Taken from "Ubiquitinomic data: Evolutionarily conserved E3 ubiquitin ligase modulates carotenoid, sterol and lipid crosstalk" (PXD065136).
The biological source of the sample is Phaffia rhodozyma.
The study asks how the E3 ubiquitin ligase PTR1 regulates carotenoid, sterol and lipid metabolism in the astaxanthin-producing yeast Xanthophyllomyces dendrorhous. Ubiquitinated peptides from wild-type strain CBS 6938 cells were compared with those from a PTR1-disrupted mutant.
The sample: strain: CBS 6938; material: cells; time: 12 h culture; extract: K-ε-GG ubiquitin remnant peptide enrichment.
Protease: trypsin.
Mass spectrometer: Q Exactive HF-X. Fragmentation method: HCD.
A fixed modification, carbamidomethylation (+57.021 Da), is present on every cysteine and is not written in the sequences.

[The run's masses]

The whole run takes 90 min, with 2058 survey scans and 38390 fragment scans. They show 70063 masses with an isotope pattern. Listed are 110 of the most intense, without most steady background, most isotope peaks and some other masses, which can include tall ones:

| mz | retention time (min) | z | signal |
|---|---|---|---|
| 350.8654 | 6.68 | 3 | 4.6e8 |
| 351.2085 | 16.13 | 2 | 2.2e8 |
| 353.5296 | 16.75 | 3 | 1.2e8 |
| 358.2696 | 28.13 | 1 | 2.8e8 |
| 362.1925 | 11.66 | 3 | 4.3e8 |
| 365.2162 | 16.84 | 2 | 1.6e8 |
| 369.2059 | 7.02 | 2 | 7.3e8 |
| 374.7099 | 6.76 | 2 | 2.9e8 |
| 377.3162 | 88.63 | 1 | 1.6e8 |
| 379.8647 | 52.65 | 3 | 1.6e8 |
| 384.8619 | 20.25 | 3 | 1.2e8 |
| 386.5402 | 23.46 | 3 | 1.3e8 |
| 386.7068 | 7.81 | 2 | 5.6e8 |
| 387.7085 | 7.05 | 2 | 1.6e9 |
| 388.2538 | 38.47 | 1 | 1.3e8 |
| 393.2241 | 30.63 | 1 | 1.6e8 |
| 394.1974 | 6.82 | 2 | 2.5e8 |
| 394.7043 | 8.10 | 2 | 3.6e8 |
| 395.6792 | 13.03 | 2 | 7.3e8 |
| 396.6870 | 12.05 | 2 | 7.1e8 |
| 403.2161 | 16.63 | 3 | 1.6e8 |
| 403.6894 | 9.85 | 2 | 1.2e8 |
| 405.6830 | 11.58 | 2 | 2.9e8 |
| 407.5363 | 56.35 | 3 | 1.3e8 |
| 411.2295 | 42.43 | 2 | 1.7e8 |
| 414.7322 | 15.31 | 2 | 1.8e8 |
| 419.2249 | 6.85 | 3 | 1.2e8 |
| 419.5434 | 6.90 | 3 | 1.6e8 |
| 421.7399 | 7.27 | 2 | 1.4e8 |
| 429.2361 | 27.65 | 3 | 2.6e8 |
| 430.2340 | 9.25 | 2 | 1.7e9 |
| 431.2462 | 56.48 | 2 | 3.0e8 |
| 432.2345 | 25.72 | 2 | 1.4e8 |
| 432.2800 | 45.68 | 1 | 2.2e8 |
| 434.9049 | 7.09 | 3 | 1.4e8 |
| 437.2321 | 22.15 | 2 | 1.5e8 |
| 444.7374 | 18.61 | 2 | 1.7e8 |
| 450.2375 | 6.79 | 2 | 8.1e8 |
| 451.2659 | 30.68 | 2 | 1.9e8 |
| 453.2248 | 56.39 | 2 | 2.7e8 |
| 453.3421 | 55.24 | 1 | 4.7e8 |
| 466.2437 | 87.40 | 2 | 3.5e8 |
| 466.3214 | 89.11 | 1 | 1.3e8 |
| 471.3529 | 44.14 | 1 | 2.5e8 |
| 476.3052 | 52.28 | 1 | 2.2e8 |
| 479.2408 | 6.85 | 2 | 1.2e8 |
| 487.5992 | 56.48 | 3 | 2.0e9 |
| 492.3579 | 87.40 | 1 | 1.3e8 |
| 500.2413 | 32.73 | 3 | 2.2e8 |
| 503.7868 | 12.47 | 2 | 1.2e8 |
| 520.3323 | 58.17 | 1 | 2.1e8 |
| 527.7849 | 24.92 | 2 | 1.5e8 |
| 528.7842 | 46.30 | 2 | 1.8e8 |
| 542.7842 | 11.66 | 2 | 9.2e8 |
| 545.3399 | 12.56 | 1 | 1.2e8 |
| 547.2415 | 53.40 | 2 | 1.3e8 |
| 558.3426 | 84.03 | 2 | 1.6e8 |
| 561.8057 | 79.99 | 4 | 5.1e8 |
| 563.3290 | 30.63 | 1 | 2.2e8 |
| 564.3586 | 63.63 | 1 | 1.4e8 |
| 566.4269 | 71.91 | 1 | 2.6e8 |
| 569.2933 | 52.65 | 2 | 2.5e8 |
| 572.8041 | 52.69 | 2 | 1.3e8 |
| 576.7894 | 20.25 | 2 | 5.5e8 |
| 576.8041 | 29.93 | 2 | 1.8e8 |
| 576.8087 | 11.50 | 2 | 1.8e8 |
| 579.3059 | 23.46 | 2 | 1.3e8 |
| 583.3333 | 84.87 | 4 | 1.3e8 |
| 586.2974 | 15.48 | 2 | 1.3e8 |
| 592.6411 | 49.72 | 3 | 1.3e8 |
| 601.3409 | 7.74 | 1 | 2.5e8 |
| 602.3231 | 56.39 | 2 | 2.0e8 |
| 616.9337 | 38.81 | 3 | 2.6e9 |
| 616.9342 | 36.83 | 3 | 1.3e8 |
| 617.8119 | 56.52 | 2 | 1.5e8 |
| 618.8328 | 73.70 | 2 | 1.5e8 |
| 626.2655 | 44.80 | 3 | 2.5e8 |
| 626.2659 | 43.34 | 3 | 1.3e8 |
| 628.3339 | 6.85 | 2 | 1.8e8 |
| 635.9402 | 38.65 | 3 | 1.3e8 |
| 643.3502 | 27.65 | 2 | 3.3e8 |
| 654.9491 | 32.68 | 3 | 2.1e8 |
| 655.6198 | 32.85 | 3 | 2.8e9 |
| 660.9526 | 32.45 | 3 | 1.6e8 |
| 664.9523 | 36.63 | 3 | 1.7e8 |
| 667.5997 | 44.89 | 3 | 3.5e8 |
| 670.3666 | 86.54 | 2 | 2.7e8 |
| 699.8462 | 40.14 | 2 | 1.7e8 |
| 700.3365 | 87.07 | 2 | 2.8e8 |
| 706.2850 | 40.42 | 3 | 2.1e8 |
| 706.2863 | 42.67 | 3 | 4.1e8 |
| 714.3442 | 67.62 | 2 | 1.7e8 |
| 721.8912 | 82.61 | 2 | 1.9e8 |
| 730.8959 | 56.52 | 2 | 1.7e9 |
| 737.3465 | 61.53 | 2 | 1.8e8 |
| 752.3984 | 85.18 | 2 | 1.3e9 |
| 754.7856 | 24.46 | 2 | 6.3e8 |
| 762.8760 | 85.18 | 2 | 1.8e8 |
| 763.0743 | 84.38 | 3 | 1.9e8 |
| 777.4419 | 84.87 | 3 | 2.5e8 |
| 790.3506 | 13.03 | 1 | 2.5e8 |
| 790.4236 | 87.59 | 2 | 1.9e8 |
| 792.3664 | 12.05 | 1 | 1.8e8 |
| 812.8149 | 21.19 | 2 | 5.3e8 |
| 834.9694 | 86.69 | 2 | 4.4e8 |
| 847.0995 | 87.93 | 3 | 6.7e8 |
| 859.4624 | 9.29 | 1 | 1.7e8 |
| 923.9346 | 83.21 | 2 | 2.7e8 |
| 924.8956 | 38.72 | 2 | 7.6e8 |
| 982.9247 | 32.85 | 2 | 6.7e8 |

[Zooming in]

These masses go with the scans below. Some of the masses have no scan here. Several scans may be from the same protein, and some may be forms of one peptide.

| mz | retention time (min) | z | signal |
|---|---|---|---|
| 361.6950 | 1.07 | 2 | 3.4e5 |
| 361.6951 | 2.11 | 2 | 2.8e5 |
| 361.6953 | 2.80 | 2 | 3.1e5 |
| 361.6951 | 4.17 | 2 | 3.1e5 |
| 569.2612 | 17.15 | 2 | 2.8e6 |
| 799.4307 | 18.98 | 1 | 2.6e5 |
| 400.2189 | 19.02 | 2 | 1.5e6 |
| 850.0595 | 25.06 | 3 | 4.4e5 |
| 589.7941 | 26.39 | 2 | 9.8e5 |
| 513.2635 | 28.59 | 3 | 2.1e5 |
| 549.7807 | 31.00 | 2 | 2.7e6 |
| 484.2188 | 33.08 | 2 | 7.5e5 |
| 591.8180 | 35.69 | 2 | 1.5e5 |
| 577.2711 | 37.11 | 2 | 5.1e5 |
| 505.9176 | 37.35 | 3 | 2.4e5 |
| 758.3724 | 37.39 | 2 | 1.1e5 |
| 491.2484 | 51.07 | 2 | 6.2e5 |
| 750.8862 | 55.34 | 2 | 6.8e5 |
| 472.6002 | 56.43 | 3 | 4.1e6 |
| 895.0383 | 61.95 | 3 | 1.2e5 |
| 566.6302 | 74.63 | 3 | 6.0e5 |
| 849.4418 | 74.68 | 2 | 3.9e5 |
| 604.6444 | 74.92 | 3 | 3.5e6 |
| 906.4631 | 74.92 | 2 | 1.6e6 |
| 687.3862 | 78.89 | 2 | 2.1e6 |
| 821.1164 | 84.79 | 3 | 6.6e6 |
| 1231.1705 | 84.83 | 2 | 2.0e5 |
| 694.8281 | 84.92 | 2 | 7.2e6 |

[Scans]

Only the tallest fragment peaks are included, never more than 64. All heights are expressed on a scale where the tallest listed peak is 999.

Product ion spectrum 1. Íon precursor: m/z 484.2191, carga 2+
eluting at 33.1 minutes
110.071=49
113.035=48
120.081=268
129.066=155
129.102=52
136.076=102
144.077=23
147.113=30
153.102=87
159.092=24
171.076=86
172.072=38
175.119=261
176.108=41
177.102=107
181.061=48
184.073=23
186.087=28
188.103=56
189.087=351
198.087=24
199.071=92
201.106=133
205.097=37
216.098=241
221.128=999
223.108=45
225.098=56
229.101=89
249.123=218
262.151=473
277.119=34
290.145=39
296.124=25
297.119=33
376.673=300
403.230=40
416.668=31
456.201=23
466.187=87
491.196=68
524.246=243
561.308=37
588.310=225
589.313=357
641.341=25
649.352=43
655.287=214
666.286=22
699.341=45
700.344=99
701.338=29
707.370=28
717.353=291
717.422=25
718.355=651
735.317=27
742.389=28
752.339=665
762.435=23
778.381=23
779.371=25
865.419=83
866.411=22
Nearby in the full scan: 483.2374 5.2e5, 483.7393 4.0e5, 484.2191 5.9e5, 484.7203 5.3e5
Annotation: 175.119 is y1+ +R; 262.151 is y2+ +S; 524.246 is y4+ +FD; 655.287 is y5+ +M; 752.339 is y6+ +P; 376.673 is y6++; 216.098 is b2+ +TN; 735.317 is y6-NH3+; 198.087 is b2-H2O+; 199.071 is b2-NH3+; 296.124 is b3-NH3+; 188.103 is a2+; 491.196 is int PMFD; 120.081 is imm(F)
Putative peptide: TNPMFDSR 0.98
Source protein: Carbonic anhydrase (A0A0F7SEJ9, Phaffia rhodozyma)

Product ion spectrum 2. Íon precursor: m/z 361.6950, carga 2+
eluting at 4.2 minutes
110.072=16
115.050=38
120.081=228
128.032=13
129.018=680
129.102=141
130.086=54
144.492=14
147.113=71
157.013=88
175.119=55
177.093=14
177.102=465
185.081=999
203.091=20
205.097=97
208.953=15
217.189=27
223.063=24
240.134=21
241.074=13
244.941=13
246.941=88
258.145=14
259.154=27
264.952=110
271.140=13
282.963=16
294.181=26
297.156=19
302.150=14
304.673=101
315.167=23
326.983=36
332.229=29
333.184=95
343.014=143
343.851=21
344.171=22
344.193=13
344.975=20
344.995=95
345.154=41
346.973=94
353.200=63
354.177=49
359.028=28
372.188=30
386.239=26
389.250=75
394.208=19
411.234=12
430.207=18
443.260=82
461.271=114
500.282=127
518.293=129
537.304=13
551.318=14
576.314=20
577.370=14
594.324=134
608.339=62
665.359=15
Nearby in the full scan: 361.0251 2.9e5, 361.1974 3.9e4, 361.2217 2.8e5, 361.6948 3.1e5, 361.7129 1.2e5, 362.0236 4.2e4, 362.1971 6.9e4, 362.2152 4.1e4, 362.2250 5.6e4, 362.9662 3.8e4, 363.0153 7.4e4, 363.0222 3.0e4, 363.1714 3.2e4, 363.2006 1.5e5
Annotation: 147.113 is y1+ +K; 332.229 is y3+ +GK; 461.271 is y4+ +E; 608.339 is y5+ +F; 304.673 is y5++; 665.359 is y6+ +G; 333.184 is y6++; 115.050 is b2+ +GG; 129.102 is y1-H2O+; 130.086 is y1-NH3+; 443.260 is y4-H2O+; 120.081 is imm(F)
Putative peptide: GGFEGKK 0.85; else another sequence or form 0.15
Source protein: Uncharacterized conserved protein (A0A0F7SRD1, Phaffia rhodozyma)

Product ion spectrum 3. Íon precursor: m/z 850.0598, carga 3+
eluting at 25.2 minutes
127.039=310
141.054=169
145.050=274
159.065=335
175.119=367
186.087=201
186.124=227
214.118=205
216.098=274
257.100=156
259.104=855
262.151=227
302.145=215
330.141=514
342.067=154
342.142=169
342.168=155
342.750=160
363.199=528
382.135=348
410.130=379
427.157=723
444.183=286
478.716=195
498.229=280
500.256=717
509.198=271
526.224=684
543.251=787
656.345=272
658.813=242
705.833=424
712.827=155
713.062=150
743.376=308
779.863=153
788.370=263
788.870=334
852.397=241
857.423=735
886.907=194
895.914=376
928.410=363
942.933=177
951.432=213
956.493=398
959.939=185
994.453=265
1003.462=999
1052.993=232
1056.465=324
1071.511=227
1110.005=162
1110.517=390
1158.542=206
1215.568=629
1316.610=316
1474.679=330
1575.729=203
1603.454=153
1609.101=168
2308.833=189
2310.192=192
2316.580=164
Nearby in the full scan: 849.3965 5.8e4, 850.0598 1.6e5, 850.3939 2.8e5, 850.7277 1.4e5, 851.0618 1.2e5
Annotation: 175.119 is y1+ +R; 262.151 is y2+ +S; 363.199 is y3+ +T; 500.256 is y4+ +H; 656.345 is y6+ +GV; 743.376 is y7+ +S; 857.423 is y8+ +N; 956.493 is y9+ +V; 1071.511 is y10+ +D; 1158.542 is y11+ +S; 1215.568 is y12+ +G; 1316.610 is y13+ +T; 658.813 is y13++; 1474.679 is y15+ +GT; 1575.729 is y16+ +T; 788.370 is y16++; 852.397 is y18++ +GA; 895.914 is y19++ +S; 959.939 is y20++ +Q; 1003.462 is y21++ +S; 1052.993 is y22++ +V; 1110.005 is y23++ +N; 259.104 is b3+ +SGN; 330.141 is b4+ +A; 444.183 is b5+ +N; 543.251 is b6+ +V; 779.863 is y16-NH3++; 886.907 is y19-H2O++; 951.432 is y20-NH3++; 994.453 is y21-H2O++; 427.157 is b5-NH3+; 526.224 is b6-NH3+; 1056.465 is b12-H2O+; 302.145 is a4+; 186.087 is int NA; 186.124 is int NV-CO; 214.118 is int NV; 216.098 is int SQ; 788.870 is y16++ isotope; 1110.517 is y23++ isotope
Putative peptide: SGNANVSQSGATGTTGSDVNSGVHTSR 0.99
Source protein: Uncharacterized protein (A0A0F7SUM1, Phaffia rhodozyma)

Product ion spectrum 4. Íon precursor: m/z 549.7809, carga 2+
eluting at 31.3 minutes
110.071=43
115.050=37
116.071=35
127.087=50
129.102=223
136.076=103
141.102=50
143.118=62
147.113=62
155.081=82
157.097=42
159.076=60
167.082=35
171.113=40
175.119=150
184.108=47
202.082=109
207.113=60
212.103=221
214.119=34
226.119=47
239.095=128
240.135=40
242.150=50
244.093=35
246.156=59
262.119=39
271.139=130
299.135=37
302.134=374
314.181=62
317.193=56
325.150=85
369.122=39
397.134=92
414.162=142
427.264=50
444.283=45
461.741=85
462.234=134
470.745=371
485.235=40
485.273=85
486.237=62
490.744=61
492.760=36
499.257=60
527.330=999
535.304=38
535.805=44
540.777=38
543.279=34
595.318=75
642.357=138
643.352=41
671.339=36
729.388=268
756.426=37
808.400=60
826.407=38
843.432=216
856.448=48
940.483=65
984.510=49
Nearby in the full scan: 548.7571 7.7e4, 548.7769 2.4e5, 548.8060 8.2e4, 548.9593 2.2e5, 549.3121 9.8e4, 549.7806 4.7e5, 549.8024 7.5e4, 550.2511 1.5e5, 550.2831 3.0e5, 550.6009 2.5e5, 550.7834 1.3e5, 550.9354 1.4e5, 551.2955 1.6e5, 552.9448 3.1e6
Annotation: 175.119 is y1+ +R; 246.156 is y2+ +A; 317.193 is y3+ +A; 527.330 is y5+ +PL; 642.357 is y6+ +D; 729.388 is y7+ +S; 843.432 is y8+ +N; 940.483 is y9+ +P; 470.745 is y9++; 499.257 is y10++ +G; 159.076 is b2+ +TG; 826.407 is y8-NH3+; 461.741 is y9-H2O++; 462.234 is y9-NH3++; 490.744 is y10-NH3++; 540.777 is precursor-H2O++; 127.087 is int GP-CO; 155.081 is int GP; 184.108 is int PN-CO; 202.082 is int NS; 212.103 is int PN; 299.135 is int PNS; 414.162 is int PNSD
Putative peptide: TGPNSDPLAAR 0.99
Source protein: Uncharacterized conserved protein (A0A0F7SRD1, Phaffia rhodozyma)

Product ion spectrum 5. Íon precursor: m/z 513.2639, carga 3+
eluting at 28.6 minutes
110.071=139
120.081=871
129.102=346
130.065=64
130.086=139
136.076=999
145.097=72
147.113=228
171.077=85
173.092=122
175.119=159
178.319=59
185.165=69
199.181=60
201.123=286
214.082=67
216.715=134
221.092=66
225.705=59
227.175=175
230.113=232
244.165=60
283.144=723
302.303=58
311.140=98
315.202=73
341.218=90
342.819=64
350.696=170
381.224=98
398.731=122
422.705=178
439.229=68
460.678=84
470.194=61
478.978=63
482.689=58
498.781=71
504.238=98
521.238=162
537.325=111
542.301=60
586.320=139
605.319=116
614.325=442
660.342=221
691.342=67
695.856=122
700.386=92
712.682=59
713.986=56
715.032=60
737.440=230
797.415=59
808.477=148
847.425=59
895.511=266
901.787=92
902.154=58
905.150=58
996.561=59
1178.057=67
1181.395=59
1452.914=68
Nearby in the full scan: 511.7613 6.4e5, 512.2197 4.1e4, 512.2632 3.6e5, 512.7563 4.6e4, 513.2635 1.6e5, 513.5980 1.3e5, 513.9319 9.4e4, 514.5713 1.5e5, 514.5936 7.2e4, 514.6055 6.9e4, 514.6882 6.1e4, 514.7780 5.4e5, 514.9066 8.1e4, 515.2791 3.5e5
Annotation: 147.113 is y1+ +K; 381.224 is y3+ +PH; 537.325 is y4+ +R; 737.440 is y6+ +SI; 808.477 is y7+ +A; 895.511 is y8+ +S; 996.561 is y9+ +T; 498.781 is y9++; 542.301 is y10++ +S; 614.325 is y12++ +GS; 695.856 is y13++ +Y; 311.140 is b2+ +FY; 129.102 is y1-H2O+; 130.086 is y1-NH3+; 605.319 is y12-H2O++; 283.144 is a2+; 201.123 is int SI; 221.092 is int YG; 110.071 is imm(H); 120.081 is imm(F); 136.076 is imm(Y)
Putative peptide: FYGSSTSASIRPHK 0.99
Source protein: AAA-type ATPase (A0A0F7SQ95, Phaffia rhodozyma)

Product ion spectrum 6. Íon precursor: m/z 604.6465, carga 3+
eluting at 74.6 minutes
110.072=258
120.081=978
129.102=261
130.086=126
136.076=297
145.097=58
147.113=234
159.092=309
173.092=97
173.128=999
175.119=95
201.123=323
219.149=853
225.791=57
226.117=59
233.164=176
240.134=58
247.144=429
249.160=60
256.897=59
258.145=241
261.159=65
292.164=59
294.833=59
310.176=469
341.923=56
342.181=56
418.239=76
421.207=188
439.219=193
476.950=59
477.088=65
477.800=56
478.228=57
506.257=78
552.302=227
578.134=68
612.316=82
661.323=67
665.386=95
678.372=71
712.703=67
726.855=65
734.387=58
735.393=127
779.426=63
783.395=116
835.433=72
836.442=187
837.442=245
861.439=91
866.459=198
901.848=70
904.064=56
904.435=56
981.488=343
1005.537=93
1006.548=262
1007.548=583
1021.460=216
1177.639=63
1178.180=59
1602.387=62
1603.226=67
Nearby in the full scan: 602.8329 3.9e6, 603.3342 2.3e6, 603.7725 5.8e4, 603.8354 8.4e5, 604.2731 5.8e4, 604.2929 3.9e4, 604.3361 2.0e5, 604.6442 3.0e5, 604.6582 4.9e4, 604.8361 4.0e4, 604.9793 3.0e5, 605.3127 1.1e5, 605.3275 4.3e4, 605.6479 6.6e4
Annotation: 147.113 is y1+ +K; 310.176 is y2+ +Y; 439.219 is y3+ +E; 552.302 is y4+ +L; 665.386 is y5+ +L; 779.426 is y6+ +N; 866.459 is y7+ +S; 981.488 is y8+ +D; 612.316 is y9++ +K[+114.0429]; 726.855 is y11++ +DN; 783.395 is y12++ +L; 247.144 is b2+ +VF; 129.102 is y1-H2O+; 130.086 is y1-NH3+; 292.164 is y2-H2O+; 421.207 is y3-H2O+; 219.149 is a2+; 233.164 is int FL-CO; 261.159 is int FL; 120.081 is imm(F); 136.076 is imm(Y)
Putative peptide: VFLDNK[+114.0429]DSNLLEYK 0.99
Source protein: 40S ribosomal protein S7 (A0A0F7SW97, Phaffia rhodozyma)

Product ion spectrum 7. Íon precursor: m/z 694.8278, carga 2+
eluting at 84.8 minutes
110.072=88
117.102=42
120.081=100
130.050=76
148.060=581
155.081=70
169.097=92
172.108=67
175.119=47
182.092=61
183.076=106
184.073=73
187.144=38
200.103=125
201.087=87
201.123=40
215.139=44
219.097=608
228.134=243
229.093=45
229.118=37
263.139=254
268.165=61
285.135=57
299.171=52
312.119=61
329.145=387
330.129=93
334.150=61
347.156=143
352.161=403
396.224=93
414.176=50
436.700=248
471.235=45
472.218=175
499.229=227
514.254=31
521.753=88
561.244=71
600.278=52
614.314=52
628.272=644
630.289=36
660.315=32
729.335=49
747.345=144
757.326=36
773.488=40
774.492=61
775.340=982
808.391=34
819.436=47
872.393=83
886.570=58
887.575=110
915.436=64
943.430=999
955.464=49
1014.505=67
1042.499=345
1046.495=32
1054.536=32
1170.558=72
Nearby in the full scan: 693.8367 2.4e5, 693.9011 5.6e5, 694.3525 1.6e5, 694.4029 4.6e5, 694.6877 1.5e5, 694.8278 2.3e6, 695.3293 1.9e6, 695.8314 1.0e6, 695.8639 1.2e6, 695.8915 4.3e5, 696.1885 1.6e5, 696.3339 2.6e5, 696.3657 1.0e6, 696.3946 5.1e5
Annotation: 148.060 is y1+ +E; 219.097 is y2+ +A; 347.156 is y3+ +Q; 614.314 is y6+ +PAV; 352.161 is b3+ +DVH; 499.229 is b4+ +F; 628.272 is b5+ +E; 775.340 is b6+ +F; 872.393 is b7+ +P; 436.700 is b7++; 943.430 is b8+ +A; 472.218 is b8++; 1042.499 is b9+ +V; 521.753 is b9++; 1170.558 is b10+ +Q; 130.050 is y1-H2O+; 201.087 is y2-H2O+; 329.145 is y3-H2O+; 330.129 is y3-NH3+; 334.150 is b3-H2O+; 757.326 is b6-H2O+; 471.235 is a4+; 600.278 is a5+; 747.345 is a6+; 915.436 is a8+; 1014.505 is a9+; 169.097 is int PA; 172.108 is int QA-CO; 200.103 is int QA; 228.134 is int VQ; 268.165 is int PAV; 285.135 is int HF; 299.171 is int AVQ; 396.224 is int PAVQ; 414.176 is int HFE; 561.244 is int HFEF; 110.072 is imm(H); 120.081 is imm(F)
Putative peptide: DVHFEFPAVQAE 0.99
Source protein: 40S ribosomal protein S7 (A0A0F7SW97, Phaffia rhodozyma)

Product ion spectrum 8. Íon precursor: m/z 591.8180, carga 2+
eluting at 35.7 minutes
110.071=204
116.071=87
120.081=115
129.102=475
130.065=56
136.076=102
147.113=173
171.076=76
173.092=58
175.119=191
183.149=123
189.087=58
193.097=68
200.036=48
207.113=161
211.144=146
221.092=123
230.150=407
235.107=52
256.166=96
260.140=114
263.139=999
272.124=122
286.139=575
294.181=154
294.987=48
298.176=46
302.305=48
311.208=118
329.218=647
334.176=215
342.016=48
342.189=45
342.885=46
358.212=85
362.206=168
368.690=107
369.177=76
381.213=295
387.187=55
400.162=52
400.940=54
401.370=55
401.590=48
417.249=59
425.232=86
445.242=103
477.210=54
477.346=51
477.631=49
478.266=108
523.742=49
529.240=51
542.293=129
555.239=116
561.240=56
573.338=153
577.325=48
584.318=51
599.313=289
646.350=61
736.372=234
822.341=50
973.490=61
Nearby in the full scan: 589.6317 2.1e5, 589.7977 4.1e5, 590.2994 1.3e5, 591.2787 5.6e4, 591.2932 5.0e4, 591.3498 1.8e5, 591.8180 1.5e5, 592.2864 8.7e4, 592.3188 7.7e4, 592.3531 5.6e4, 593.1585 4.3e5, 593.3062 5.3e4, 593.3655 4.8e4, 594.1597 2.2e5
Annotation: 147.113 is y1+ +K; 445.242 is y5+; 542.293 is y6+ +P; 599.313 is y7+ +G; 736.372 is y8+ +H; 368.690 is y8++; 425.232 is y9++ +L; 221.092 is b2+ +GY; 334.176 is b3+ +L; 584.318 is b5+ +LH; 129.102 is y1-H2O+; 263.139 is y6-NH3++; 193.097 is a2+; 110.071 is imm(H); 136.076 is imm(Y)
Putative peptide: GYLLHGPPGSGK 0.99
Source protein: AAA-type ATPase (A0A0F7SQ95, Phaffia rhodozyma)

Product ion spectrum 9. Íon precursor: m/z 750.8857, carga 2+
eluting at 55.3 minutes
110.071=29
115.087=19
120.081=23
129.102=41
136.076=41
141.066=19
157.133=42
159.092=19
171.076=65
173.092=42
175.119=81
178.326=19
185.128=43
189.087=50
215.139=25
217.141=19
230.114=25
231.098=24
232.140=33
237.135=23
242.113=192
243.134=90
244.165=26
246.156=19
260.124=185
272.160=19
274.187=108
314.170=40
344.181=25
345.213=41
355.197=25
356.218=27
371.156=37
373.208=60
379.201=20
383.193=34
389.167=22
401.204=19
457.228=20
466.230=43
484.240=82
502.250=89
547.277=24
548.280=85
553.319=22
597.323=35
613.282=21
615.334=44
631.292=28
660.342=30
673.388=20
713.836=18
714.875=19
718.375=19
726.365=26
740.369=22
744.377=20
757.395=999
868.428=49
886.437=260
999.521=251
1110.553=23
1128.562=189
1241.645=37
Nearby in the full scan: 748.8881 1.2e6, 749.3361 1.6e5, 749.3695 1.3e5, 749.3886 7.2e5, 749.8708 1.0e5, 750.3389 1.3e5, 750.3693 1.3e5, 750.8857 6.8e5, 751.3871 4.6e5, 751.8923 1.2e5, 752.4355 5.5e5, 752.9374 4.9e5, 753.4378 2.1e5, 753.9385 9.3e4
Annotation: 175.119 is y1+ +R; 232.140 is y2+ +G; 660.342 is y7+; 757.395 is y8+ +P; 379.201 is y8++; 886.437 is y9+ +E; 999.521 is y10+ +L; 1128.562 is y11+ +E; 1241.645 is y12+ +L; 189.087 is b2+ +TS; 260.124 is b3+ +A; 373.208 is b4+ +L; 502.250 is b5+ +E; 615.334 is b6+ +L; 744.377 is b7+ +E; 740.369 is y8-NH3+; 868.428 is y9-H2O+; 1110.553 is y11-H2O+; 171.076 is b2-H2O+; 242.113 is b3-H2O+; 355.197 is b4-H2O+; 484.240 is b5-H2O+; 597.323 is b6-H2O+; 726.365 is b7-H2O+; 345.213 is a4+; 157.133 is int AL-CO; 185.128 is int AL; 215.139 is int LE-CO; 243.134 is int LE; 272.160 is int SAL; 314.170 is int ALE; 356.218 is int LEL; 371.156 is int EPGS; 401.204 is int SALE
Putative peptide: TSALELEPGSNAVGR 0.99
Source protein: Cytoplasmic tRNA 2-thiolation protein 1 (NCS6, A0A0F7SGQ5, Phaffia rhodozyma)

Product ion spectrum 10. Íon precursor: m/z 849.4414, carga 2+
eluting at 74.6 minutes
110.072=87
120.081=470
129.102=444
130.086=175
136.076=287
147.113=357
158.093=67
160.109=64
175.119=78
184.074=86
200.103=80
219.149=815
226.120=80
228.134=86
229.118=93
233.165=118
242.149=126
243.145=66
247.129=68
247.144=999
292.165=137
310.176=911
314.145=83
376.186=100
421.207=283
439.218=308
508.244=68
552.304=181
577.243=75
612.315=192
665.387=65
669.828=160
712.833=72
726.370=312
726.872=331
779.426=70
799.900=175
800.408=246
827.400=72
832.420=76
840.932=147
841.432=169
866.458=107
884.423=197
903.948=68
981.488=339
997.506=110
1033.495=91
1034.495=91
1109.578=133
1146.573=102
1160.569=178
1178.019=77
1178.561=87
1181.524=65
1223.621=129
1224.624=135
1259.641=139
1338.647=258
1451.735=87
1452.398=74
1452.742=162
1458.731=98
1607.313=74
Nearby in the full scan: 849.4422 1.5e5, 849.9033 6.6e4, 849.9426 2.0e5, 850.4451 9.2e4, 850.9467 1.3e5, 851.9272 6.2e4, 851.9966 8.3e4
Relative to scan 6, this peptide measures about 114.05 Da lighter. Shared peaks include scan 6's y1+, y2+, y3+, y4+, y5+, y6+, y7+ and y8+. Shifted by that mass, divided by the ion's charge: scan 6's y11++ to 669.828, y12++ to 726.370.
Annotation: 147.113 is y1+ +K; 310.176 is y2+ +Y; 439.218 is y3+ +E; 552.304 is y4+ +L; 665.387 is y5+ +L; 779.426 is y6+ +N; 866.458 is y7+ +S; 981.488 is y8+ +D; 1109.578 is y9+ +K; 1223.621 is y10+ +N; 612.315 is y10++; 1338.647 is y11+ +D; 669.828 is y11++; 1451.735 is y12+ +L; 726.370 is y12++; 799.900 is y13++ +F; 247.144 is b2+ +VF; 832.420 is b7+; 1033.495 is b9+ +SN; 1146.573 is b10+ +L; 129.102 is y1-H2O+; 130.086 is y1-NH3+; 292.165 is y2-H2O+; 421.207 is y3-H2O+; 508.244 is b9-H2O++; 219.149 is a2+; 840.932 is precursor-NH3++; 228.134 is int NL; 229.118 is int LD; 243.145 is int NK; 376.186 is int FLD; 120.081 is imm(F); 136.076 is imm(Y); 726.872 is y12++ isotope; 800.408 is y13++ isotope; 841.432 is precursor-NH3++ isotope; 1034.495 is b9+ isotope; 1224.624 is y10+ isotope
Putative peptide: VFLDNKDSNLLEYK 0.99
Source protein: 40S ribosomal protein S7 (A0A0F7SW97, Phaffia rhodozyma)

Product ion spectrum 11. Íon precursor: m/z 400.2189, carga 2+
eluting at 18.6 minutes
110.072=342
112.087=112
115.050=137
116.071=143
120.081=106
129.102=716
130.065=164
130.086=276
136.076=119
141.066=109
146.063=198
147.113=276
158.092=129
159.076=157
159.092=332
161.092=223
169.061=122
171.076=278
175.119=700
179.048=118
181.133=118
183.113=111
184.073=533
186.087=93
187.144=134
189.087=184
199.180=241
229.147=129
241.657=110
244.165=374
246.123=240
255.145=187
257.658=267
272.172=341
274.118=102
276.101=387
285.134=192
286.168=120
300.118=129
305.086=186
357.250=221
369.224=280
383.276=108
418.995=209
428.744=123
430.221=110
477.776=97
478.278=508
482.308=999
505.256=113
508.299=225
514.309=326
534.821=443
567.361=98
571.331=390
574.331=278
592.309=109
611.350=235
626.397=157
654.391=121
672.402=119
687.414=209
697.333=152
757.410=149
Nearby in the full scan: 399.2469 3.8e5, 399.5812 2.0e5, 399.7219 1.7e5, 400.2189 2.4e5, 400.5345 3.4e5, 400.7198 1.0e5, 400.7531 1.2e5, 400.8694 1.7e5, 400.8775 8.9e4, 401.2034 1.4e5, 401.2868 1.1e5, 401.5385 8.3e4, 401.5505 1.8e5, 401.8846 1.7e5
Annotation: 175.119 is y1+ +R; 272.172 is y2+ +P; 482.308 is y4+ +PI; 241.657 is y4++; 611.350 is y5+ +E; 189.087 is b2+ +TS; 158.092 is y1-NH3+; 255.145 is y2-NH3+; 171.076 is b2-H2O+; 300.118 is b3-H2O+; 161.092 is a2+; 112.087 is imm(R-NH3)
Putative peptide: TSEPIPR 0.95
Source protein: Uncharacterized protein (A0A0F7SUM1, Phaffia rhodozyma)

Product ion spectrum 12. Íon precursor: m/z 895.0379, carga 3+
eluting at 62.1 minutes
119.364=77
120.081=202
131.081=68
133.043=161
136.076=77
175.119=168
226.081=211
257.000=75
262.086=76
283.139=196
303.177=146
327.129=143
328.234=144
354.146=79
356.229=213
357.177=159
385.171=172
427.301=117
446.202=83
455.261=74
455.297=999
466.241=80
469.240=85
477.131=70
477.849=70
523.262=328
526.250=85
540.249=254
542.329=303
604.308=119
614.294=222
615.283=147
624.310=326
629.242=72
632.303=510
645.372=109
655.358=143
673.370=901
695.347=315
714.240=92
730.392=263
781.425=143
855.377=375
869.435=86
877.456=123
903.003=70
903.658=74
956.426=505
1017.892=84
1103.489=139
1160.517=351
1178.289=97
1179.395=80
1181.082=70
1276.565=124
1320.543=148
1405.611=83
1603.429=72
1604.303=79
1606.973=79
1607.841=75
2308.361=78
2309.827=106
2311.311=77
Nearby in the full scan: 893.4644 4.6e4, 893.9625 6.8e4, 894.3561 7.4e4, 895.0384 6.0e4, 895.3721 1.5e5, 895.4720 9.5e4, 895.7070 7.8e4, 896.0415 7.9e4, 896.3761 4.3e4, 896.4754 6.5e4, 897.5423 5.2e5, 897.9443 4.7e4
Annotation: 175.119 is y1+ +R; 303.177 is y2+ +Q; 466.241 is y3+ +Y; 523.262 is y4+ +G; 624.310 is y5+ +T; 695.347 is y6+ +A; 855.377 is y7+ +C; 956.426 is y8+ +T; 1103.489 is y9+ +F; 1160.517 is y10+ +G; 1320.543 is y11+ +C; 446.202 is b4+; 632.303 is b6+ +SV; 1017.892 is y18-NH3++; 614.294 is b6-H2O+; 615.283 is b6-NH3+; 604.308 is a6+; 283.139 is int PAN; 327.129 is int PND; 469.240 is int PANSV; 120.081 is imm(F); 133.043 is imm(C(cam)); 136.076 is imm(Y)
Putative peptide: YPANSVPNDCSGTCGFTCATGYQR 0.99
Source protein: Protein CPL1-like domain-containing protein (A0A0F7SS57, Phaffia rhodozyma)

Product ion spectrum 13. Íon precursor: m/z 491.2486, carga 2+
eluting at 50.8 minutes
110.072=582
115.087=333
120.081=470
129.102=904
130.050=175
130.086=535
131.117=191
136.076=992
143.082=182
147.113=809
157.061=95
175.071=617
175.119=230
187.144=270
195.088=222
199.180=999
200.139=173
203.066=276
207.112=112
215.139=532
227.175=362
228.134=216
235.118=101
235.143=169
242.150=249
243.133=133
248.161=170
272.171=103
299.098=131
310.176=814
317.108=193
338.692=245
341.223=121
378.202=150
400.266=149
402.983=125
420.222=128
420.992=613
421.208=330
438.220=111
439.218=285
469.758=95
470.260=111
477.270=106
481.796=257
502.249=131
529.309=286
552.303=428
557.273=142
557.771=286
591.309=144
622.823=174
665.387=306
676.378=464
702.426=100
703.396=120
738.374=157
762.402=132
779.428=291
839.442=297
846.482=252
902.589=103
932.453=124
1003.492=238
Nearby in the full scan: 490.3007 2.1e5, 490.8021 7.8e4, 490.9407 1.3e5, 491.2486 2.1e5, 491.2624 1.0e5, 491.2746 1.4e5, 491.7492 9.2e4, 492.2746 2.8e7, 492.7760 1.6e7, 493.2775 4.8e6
Relative to scan 10, the neutral mass is about 716.39 Da lighter. Shared peaks include scan 10's y1+, y2+, y3+, y4+, y5+ and y6+. Moved by the same mass: scan 10's b9+ to 317.108 (b3+ here).
Annotation: 147.113 is y1+ +K; 310.176 is y2+ +Y; 439.218 is y3+ +E; 552.303 is y4+ +L; 665.387 is y5+ +L; 779.428 is y6+ +N; 203.066 is b2+ +DS; 317.108 is b3+ +N; 129.102 is y1-H2O+; 130.086 is y1-NH3+; 421.208 is y3-H2O+; 762.402 is y6-NH3+; 299.098 is b3-H2O+; 175.071 is a2+; 470.260 is int NLLE; 136.076 is imm(Y)
Putative peptide: DSNLLEYK 0.99
Source protein: 40S ribosomal protein S7 (A0A0F7SW97, Phaffia rhodozyma)

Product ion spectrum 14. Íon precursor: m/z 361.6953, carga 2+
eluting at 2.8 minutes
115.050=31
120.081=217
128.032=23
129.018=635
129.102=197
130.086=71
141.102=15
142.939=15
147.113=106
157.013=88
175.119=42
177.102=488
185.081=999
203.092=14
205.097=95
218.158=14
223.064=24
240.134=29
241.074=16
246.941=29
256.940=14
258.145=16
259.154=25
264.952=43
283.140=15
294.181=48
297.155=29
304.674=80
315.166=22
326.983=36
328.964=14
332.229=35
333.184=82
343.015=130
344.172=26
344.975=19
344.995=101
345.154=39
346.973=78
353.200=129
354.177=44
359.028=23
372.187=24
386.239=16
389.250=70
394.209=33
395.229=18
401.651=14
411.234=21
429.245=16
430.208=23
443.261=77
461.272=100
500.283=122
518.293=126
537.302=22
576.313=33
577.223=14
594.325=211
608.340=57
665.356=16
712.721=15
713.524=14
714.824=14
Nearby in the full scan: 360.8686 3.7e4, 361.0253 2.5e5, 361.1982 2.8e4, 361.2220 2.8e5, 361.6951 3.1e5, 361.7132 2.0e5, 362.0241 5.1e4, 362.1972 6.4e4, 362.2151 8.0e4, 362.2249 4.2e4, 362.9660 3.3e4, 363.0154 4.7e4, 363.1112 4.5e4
The same precursor as scan 2. The peaks in common include scan 2's b2+, y1+, y3+, y4+, y5+, y5++, y6+ and y6++.
Annotation: 147.113 is y1+ +K; 332.229 is y3+ +GK; 461.272 is y4+ +E; 608.340 is y5+ +F; 304.674 is y5++; 665.356 is y6+ +G; 333.184 is y6++; 115.050 is b2+ +GG; 129.102 is y1-H2O+; 130.086 is y1-NH3+; 443.261 is y4-H2O+; 120.081 is imm(F)
Putative peptide: GGFEGKK 0.80; else another sequence or form 0.20
Source protein: Uncharacterized conserved protein (A0A0F7SRD1, Phaffia rhodozyma), if the peptide is right
Likely also present: KGAATFK/2 at m/z 361.71, with 294.181 is y2+; 395.229 is y3+; 429.245 is b5+; 537.302 is y5+; 576.313 is b6+; 594.325 is y6+

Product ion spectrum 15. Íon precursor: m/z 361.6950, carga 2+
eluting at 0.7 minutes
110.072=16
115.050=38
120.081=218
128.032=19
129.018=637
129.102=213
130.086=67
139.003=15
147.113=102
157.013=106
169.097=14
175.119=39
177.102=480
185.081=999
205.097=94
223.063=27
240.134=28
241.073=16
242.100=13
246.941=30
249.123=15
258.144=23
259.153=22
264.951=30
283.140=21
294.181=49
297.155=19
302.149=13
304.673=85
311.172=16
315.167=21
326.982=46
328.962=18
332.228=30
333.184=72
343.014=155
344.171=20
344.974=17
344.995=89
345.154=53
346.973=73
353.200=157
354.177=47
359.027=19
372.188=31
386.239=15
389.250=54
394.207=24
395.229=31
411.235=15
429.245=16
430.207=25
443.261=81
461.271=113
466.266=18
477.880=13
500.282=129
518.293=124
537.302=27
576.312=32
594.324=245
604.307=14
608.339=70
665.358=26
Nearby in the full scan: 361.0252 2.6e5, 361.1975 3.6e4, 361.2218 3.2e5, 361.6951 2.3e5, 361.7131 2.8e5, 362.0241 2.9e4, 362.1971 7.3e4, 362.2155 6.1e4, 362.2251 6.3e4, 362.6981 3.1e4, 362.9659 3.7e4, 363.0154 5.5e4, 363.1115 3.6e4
The same precursor as scan 2, but 3 min earlier. Recurring here: scan 2's b2+, y1+, y3+, y4+, y5+, y5++, y6+ and y6++.
Annotation: 147.113 is y1+ +K; 332.228 is y3+ +GK; 461.271 is y4+ +E; 608.339 is y5+ +F; 304.673 is y5++; 665.358 is y6+ +G; 333.184 is y6++; 115.050 is b2+ +GG; 129.102 is y1-H2O+; 130.086 is y1-NH3+; 443.261 is y4-H2O+; 120.081 is imm(F)
Putative peptide: GGFEGKK 0.85; else another sequence or form 0.15
Source protein: Uncharacterized conserved protein (A0A0F7SRD1, Phaffia rhodozyma)
Likely also present: KGAATFK/2 at m/z 361.71, with 294.181 is y2+; 395.229 is y3+; 429.245 is b5+; 466.266 is y4+; 537.302 is y5+; 576.312 is b6+; 594.324 is y6+

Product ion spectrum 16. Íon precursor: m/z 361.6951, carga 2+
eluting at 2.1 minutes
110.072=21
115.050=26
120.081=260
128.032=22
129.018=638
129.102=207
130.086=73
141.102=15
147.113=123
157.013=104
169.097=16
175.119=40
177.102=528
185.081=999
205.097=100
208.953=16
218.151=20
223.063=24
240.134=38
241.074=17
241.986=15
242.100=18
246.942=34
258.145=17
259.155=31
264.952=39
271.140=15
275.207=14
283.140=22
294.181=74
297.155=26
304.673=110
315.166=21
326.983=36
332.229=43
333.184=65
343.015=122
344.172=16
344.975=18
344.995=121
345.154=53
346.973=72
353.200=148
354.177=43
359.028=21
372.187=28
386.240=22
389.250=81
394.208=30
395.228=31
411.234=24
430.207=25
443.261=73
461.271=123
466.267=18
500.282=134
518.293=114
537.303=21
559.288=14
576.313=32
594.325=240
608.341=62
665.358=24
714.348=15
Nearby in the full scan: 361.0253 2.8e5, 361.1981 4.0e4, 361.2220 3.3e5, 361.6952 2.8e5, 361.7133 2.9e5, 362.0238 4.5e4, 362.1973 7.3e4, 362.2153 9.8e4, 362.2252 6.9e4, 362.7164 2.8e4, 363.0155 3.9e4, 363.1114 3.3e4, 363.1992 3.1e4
Same precursor as scan 2, but 2 min earlier. Recurring here: that scan's b2+, y1+, y3+, y4+, y5+, y5++, y6+ and y6++.
Annotation: 147.113 is y1+ +K; 275.207 is y2+ +K; 332.229 is y3+ +G; 461.271 is y4+ +E; 608.341 is y5+ +F; 304.673 is y5++; 665.358 is y6+ +G; 333.184 is y6++; 115.050 is b2+ +GG; 129.102 is y1-H2O+; 130.086 is y1-NH3+; 443.261 is y4-H2O+; 120.081 is imm(F)
Putative peptide: GGFEGKK 0.95
Source protein: Uncharacterized conserved protein (A0A0F7SRD1, Phaffia rhodozyma)
Likely also present: KGAATFK/2 at m/z 361.71, with 294.181 is y2+; 395.228 is y3+; 466.267 is y4+; 537.303 is y5+; 576.313 is b6+; 594.325 is y6+

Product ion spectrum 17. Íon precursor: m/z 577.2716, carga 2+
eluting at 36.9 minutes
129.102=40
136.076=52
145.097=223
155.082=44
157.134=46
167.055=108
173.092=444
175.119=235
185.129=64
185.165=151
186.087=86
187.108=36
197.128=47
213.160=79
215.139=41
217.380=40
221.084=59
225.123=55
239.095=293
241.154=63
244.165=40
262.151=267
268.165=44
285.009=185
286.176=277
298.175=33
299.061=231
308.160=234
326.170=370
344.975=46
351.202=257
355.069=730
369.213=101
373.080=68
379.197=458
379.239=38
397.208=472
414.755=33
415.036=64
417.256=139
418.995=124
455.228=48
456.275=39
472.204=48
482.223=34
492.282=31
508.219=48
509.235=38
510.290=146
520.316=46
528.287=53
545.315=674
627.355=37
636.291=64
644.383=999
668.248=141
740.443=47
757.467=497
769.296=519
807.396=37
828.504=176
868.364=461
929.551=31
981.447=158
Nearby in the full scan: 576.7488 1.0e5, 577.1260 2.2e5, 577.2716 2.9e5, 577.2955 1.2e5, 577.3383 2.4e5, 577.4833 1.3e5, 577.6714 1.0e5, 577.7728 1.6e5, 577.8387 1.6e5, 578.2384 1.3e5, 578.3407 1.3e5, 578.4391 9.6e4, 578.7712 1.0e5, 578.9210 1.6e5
Annotation: 175.119 is y1+ +R; 262.151 is y2+ +S; 508.219 is y4+ +MD; 668.248 is y5+ +C; 769.296 is y6+ +T; 868.364 is y7+ +V; 981.447 is y8+ +I; 173.092 is b2+ +TA; 286.176 is b3+ +I; 482.223 is y8-H2O++; 155.082 is b2-H2O+; 268.165 is b3-H2O+; 145.097 is a2+
Putative peptide: TAIVTCMDSR 0.99
Source protein: Carbonic anhydrase (A0A0F7SEJ9, Phaffia rhodozyma)

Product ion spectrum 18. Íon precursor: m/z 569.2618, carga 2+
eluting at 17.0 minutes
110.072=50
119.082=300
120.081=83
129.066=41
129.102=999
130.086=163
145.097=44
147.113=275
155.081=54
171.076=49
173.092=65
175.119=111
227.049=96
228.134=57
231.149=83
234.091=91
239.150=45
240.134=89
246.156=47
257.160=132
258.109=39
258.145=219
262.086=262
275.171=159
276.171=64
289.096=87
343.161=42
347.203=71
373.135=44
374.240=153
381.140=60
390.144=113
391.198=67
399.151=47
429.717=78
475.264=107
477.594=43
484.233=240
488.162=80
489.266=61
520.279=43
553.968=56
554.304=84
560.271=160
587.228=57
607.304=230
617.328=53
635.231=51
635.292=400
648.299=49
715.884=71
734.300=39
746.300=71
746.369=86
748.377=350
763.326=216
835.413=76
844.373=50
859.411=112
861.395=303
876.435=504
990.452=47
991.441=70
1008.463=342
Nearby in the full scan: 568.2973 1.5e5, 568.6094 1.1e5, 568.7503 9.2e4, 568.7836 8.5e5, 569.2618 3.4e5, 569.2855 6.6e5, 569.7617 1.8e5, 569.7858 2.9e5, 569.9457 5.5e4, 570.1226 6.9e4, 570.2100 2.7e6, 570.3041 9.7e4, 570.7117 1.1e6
Annotation: 175.119 is y1+ +R; 246.156 is y2+ +A; 347.203 is y3+ +T; 475.264 is y4+ +Q; 635.292 is y5+ +C; 748.377 is y6+ +L; 876.435 is y7+ +Q; 262.086 is b2+ +TC; 390.144 is b3+ +Q; 859.411 is y7-NH3+; 429.717 is y7-H2O++; 234.091 is a2+
Putative peptide: TCQLCQTAR 0.99
Source protein: Cytoplasmic tRNA 2-thiolation protein 1 (NCS6, A0A0F7SGQ5, Phaffia rhodozyma)
Likely also present: KFDEQDVQK/2 at m/z 568.78, with 147.113 is y1+; 275.171 is y2+; 276.171 is b2+; 374.240 is y3+; 391.198 is b3+; 489.266 is y4+; 617.328 is y5+; 648.299 is b5+; 746.369 is y6+; 763.326 is b6+; 861.395 is y7+; 990.452 is b8+; 1008.463 is y8+

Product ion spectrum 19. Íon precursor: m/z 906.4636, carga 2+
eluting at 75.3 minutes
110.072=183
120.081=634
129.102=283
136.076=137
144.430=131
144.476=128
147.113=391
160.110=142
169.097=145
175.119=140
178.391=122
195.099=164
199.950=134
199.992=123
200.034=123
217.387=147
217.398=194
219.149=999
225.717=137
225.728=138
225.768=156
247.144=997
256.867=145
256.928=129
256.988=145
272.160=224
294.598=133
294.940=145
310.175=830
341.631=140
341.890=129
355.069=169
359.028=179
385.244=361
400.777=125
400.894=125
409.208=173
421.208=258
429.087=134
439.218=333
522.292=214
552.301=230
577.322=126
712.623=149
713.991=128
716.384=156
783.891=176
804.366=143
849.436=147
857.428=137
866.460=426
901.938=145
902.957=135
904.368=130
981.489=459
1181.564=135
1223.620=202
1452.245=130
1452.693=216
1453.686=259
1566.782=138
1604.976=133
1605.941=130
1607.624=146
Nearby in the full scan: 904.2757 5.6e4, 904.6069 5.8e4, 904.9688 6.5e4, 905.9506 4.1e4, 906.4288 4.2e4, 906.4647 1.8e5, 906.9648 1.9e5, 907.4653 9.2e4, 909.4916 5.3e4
The same neutral mass as scan 6, in a different charge state. The peaks in common include that scan's b2+, y1+, y2+, y3+, y4+, y7+ and y8+.
Annotation: 147.113 is y1+ +K; 310.175 is y2+ +Y; 439.218 is y3+ +E; 552.301 is y4+ +L; 866.460 is y7+ +SNL; 981.489 is y8+ +D; 1223.620 is y9+ +K[+114.0429]; 1452.693 is y11+ +DN; 247.144 is b2+ +VF; 129.102 is y1-H2O+; 421.208 is y3-H2O+; 849.436 is y7-NH3+; 219.149 is a2+; 120.081 is imm(F); 136.076 is imm(Y); 1453.686 is y11+ isotope
Putative peptide: VFLDNK[+114.0429]DSNLLEYK 0.99
Source protein: 40S ribosomal protein S7 (A0A0F7SW97, Phaffia rhodozyma)

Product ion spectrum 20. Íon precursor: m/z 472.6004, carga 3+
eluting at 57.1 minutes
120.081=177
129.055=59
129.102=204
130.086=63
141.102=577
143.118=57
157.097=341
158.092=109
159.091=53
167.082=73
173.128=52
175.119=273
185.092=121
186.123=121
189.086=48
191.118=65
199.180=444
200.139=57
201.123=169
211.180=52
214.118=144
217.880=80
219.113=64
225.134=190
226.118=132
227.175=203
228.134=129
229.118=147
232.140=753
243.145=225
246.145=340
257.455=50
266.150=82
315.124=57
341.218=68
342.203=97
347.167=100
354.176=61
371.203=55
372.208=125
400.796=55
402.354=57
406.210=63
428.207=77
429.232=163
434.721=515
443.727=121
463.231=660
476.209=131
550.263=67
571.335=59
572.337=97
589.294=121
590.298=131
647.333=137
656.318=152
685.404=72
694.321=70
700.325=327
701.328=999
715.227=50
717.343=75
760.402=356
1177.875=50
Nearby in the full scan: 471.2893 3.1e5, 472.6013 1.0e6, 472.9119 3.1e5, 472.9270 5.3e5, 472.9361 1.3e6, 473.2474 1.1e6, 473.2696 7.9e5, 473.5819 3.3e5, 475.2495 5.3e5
Annotation: -
Putative peptide: no peptide assigned

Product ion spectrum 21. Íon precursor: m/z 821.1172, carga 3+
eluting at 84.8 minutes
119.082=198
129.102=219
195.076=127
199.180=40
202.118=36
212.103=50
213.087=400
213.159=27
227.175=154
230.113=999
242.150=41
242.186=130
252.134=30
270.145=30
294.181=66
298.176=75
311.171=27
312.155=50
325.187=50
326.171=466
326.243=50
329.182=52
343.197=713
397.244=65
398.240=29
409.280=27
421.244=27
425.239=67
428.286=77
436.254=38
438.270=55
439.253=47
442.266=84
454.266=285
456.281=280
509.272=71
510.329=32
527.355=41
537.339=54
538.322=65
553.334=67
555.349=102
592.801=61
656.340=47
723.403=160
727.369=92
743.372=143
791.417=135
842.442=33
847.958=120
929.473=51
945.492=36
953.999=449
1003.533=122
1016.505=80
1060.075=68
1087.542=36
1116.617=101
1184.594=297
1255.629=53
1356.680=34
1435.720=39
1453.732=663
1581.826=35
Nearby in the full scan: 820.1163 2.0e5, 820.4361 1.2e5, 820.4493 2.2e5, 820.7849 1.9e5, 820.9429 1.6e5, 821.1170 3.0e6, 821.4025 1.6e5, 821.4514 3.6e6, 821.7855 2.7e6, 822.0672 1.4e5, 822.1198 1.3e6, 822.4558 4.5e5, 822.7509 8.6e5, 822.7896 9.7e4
Annotation: 294.181 is y2+ +FK; 509.272 is y4+ +SQ; 656.340 is y5+ +F; 743.372 is y6+ +S; 842.442 is y7+ +V; 929.473 is y8+ +S; 1016.505 is y9+ +S; 1087.542 is y10+ +A; 1184.594 is y11+ +P; 592.801 is y11++; 1255.629 is y12+ +A; 1356.680 is y13+ +T; 1453.732 is y14+ +P; 727.369 is y14++; 1581.826 is y15+ +K; 791.417 is y15++; 847.958 is y16++ +I; 953.999 is y18++ +PD; 1003.533 is y19++ +V; 1060.075 is y20++ +L; 1116.617 is y21++ +L; 230.113 is b2+ +TQ; 343.197 is b3+ +L; 456.281 is b4+ +L; 555.349 is b5+ +V; 553.334 is b10++; 129.102 is y1-H2O+; 1435.720 is y14-H2O+; 945.492 is y18-NH3++; 212.103 is b2-H2O+; 213.087 is b2-NH3+; 325.187 is b3-H2O+; 326.171 is b3-NH3+; 438.270 is b4-H2O+; 439.253 is b4-NH3+; 537.339 is b5-H2O+; 538.322 is b5-NH3+; 202.118 is a2+; 428.286 is a4+; 527.355 is a5+; 199.180 is int LL-CO; 213.159 is int LV; 227.175 is int LL; 242.150 is int QL; 242.186 is int IK; 252.134 is int PTA-H2O; 270.145 is int PTA; 312.155 is int VPD; 326.243 is int LLV; 398.240 is int KPTA; 425.239 is int LVPD; 454.266 is int PDIK
Putative peptide: TQLLVPDIKPTAPASSVSFSQFK 0.99
Source protein: Uncharacterized conserved protein (A0A0F7SRD1, Phaffia rhodozyma)

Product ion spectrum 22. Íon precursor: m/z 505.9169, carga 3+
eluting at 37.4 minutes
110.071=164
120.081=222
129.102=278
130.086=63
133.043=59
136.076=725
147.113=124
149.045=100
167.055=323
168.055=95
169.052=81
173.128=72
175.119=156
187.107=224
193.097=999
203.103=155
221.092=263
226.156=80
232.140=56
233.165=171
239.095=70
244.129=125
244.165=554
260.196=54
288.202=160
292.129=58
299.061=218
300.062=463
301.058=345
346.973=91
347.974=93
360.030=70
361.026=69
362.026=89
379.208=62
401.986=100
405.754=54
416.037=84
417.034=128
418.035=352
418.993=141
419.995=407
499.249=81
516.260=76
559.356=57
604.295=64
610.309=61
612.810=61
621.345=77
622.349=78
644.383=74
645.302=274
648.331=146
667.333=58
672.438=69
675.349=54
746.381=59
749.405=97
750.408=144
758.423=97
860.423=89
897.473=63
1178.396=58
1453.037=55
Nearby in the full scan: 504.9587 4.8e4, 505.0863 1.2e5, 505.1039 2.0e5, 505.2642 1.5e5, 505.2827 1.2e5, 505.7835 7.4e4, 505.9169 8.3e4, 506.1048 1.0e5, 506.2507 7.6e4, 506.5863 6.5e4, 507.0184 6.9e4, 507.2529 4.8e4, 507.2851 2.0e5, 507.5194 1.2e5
Annotation: 147.113 is y1+ +K; 244.165 is y2+ +P; 675.349 is y6+; 746.381 is y7+ +A; 860.423 is y8+ +N; 499.249 is y9++ +H; 612.810 is y11++ +LN; 648.331 is y12++ +A; 221.092 is b2+ +GY; 292.129 is b3+ +A; 129.102 is y1-H2O+; 130.086 is y1-NH3+; 226.156 is y2-H2O+; 604.295 is y11-NH3++; 193.097 is a2+; 244.129 is int ATA; 110.071 is imm(H); 133.043 is imm(C(cam)); 136.076 is imm(Y)
Putative peptide: GYALNHNATACVPK 0.99
Source protein: Protein CPL1-like domain-containing protein (A0A0F7SS57, Phaffia rhodozyma)

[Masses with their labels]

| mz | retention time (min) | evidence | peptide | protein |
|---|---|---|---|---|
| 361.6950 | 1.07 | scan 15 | GGFEGKK | Uncharacterized conserved protein (A0A0F7SRD1) |
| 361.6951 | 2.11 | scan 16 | GGFEGKK | Uncharacterized conserved protein (A0A0F7SRD1) |
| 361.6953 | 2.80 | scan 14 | GGFEGKK (uncertain) | Uncharacterized conserved protein (A0A0F7SRD1), if the peptide is right |
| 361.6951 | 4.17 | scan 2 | GGFEGKK | Uncharacterized conserved protein (A0A0F7SRD1) |
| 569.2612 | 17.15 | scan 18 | TCQLCQTAR | NCS6 |
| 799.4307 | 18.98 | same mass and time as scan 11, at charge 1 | TSEPIPR | Uncharacterized protein (A0A0F7SUM1) |
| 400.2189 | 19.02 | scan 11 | TSEPIPR | Uncharacterized protein (A0A0F7SUM1) |
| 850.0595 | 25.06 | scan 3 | SGNANVSQSGATGTTGSDVNSGVHTSR | Uncharacterized protein (A0A0F7SUM1) |
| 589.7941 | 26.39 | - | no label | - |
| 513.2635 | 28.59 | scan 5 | FYGSSTSASIRPHK | AAA-type ATPase (A0A0F7SQ95) |
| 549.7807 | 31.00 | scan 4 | TGPNSDPLAAR | Uncharacterized conserved protein (A0A0F7SRD1) |
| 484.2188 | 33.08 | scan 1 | TNPMFDSR | Carbonic anhydrase (A0A0F7SEJ9) |
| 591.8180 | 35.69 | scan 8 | GYLLHGPPGSGK | AAA-type ATPase (A0A0F7SQ95) |
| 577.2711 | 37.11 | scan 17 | TAIVTCMDSR | Carbonic anhydrase (A0A0F7SEJ9) |
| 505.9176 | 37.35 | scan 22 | GYALNHNATACVPK | Protein CPL1-like domain-containing protein (A0A0F7SS57) |
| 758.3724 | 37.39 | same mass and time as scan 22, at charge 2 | GYALNHNATACVPK | Protein CPL1-like domain-containing protein (A0A0F7SS57) |
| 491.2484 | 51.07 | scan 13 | DSNLLEYK | 40S ribosomal protein S7 (A0A0F7SW97) |
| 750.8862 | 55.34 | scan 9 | TSALELEPGSNAVGR | NCS6 |
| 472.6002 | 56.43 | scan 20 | no label | - |
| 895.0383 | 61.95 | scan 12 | YPANSVPNDCSGTCGFTCATGYQR | Protein CPL1-like domain-containing protein (A0A0F7SS57) |
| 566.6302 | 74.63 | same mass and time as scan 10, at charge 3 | VFLDNKDSNLLEYK | 40S ribosomal protein S7 (A0A0F7SW97) |
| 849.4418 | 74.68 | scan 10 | VFLDNKDSNLLEYK | 40S ribosomal protein S7 (A0A0F7SW97) |
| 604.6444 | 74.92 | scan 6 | VFLDNK[+114.0429]DSNLLEYK | 40S ribosomal protein S7 (A0A0F7SW97) |
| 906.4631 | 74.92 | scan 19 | VFLDNK[+114.0429]DSNLLEYK | 40S ribosomal protein S7 (A0A0F7SW97) |
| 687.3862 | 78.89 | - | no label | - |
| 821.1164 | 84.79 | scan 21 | TQLLVPDIKPTAPASSVSFSQFK | Uncharacterized conserved protein (A0A0F7SRD1) |
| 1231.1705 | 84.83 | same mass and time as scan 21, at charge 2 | TQLLVPDIKPTAPASSVSFSQFK | Uncharacterized conserved protein (A0A0F7SRD1) |
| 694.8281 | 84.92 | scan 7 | DVHFEFPAVQAE | 40S ribosomal protein S7 (A0A0F7SW97) |

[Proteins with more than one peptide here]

- Scans 1 and 17: 2 peptides of Carbonic anhydrase (A0A0F7SEJ9, Phaffia rhodozyma). These scans cover residues 36-45 and 165-172 of its 215 residues.
- Scans 2, 4, 15, 16 and 21: 3 peptides of Uncharacterized conserved protein (A0A0F7SRD1, Phaffia rhodozyma). These scans cover residues 140-150, 221-243 and 394-400 of its 409 residues. Scan 14 may belong here too.
- Scans 3 and 11: 2 peptides of Uncharacterized protein (A0A0F7SUM1, Phaffia rhodozyma). These scans cover residues 20-53 of its 448 residues.
- Scans 5 and 8: 2 peptides of AAA-type ATPase (A0A0F7SQ95, Phaffia rhodozyma). These scans cover residues 316-327 and 455-468 of its 572 residues.
- Scans 6, 7, 10, 13 and 19: 3 peptides of 40S ribosomal protein S7 (A0A0F7SW97, Phaffia rhodozyma). These scans cover residues 157-170 and 185-196 of its 196 residues.
- Scans 9 and 18: 2 peptides of Cytoplasmic tRNA 2-thiolation protein 1 (NCS6, A0A0F7SGQ5, Phaffia rhodozyma). These scans cover residues 5-13 and 385-399 of its 404 residues.
- Scans 12 and 22: 2 peptides of Protein CPL1-like domain-containing protein (A0A0F7SS57, Phaffia rhodozyma). These scans cover residues 100-123 and 223-236 of its 255 residues.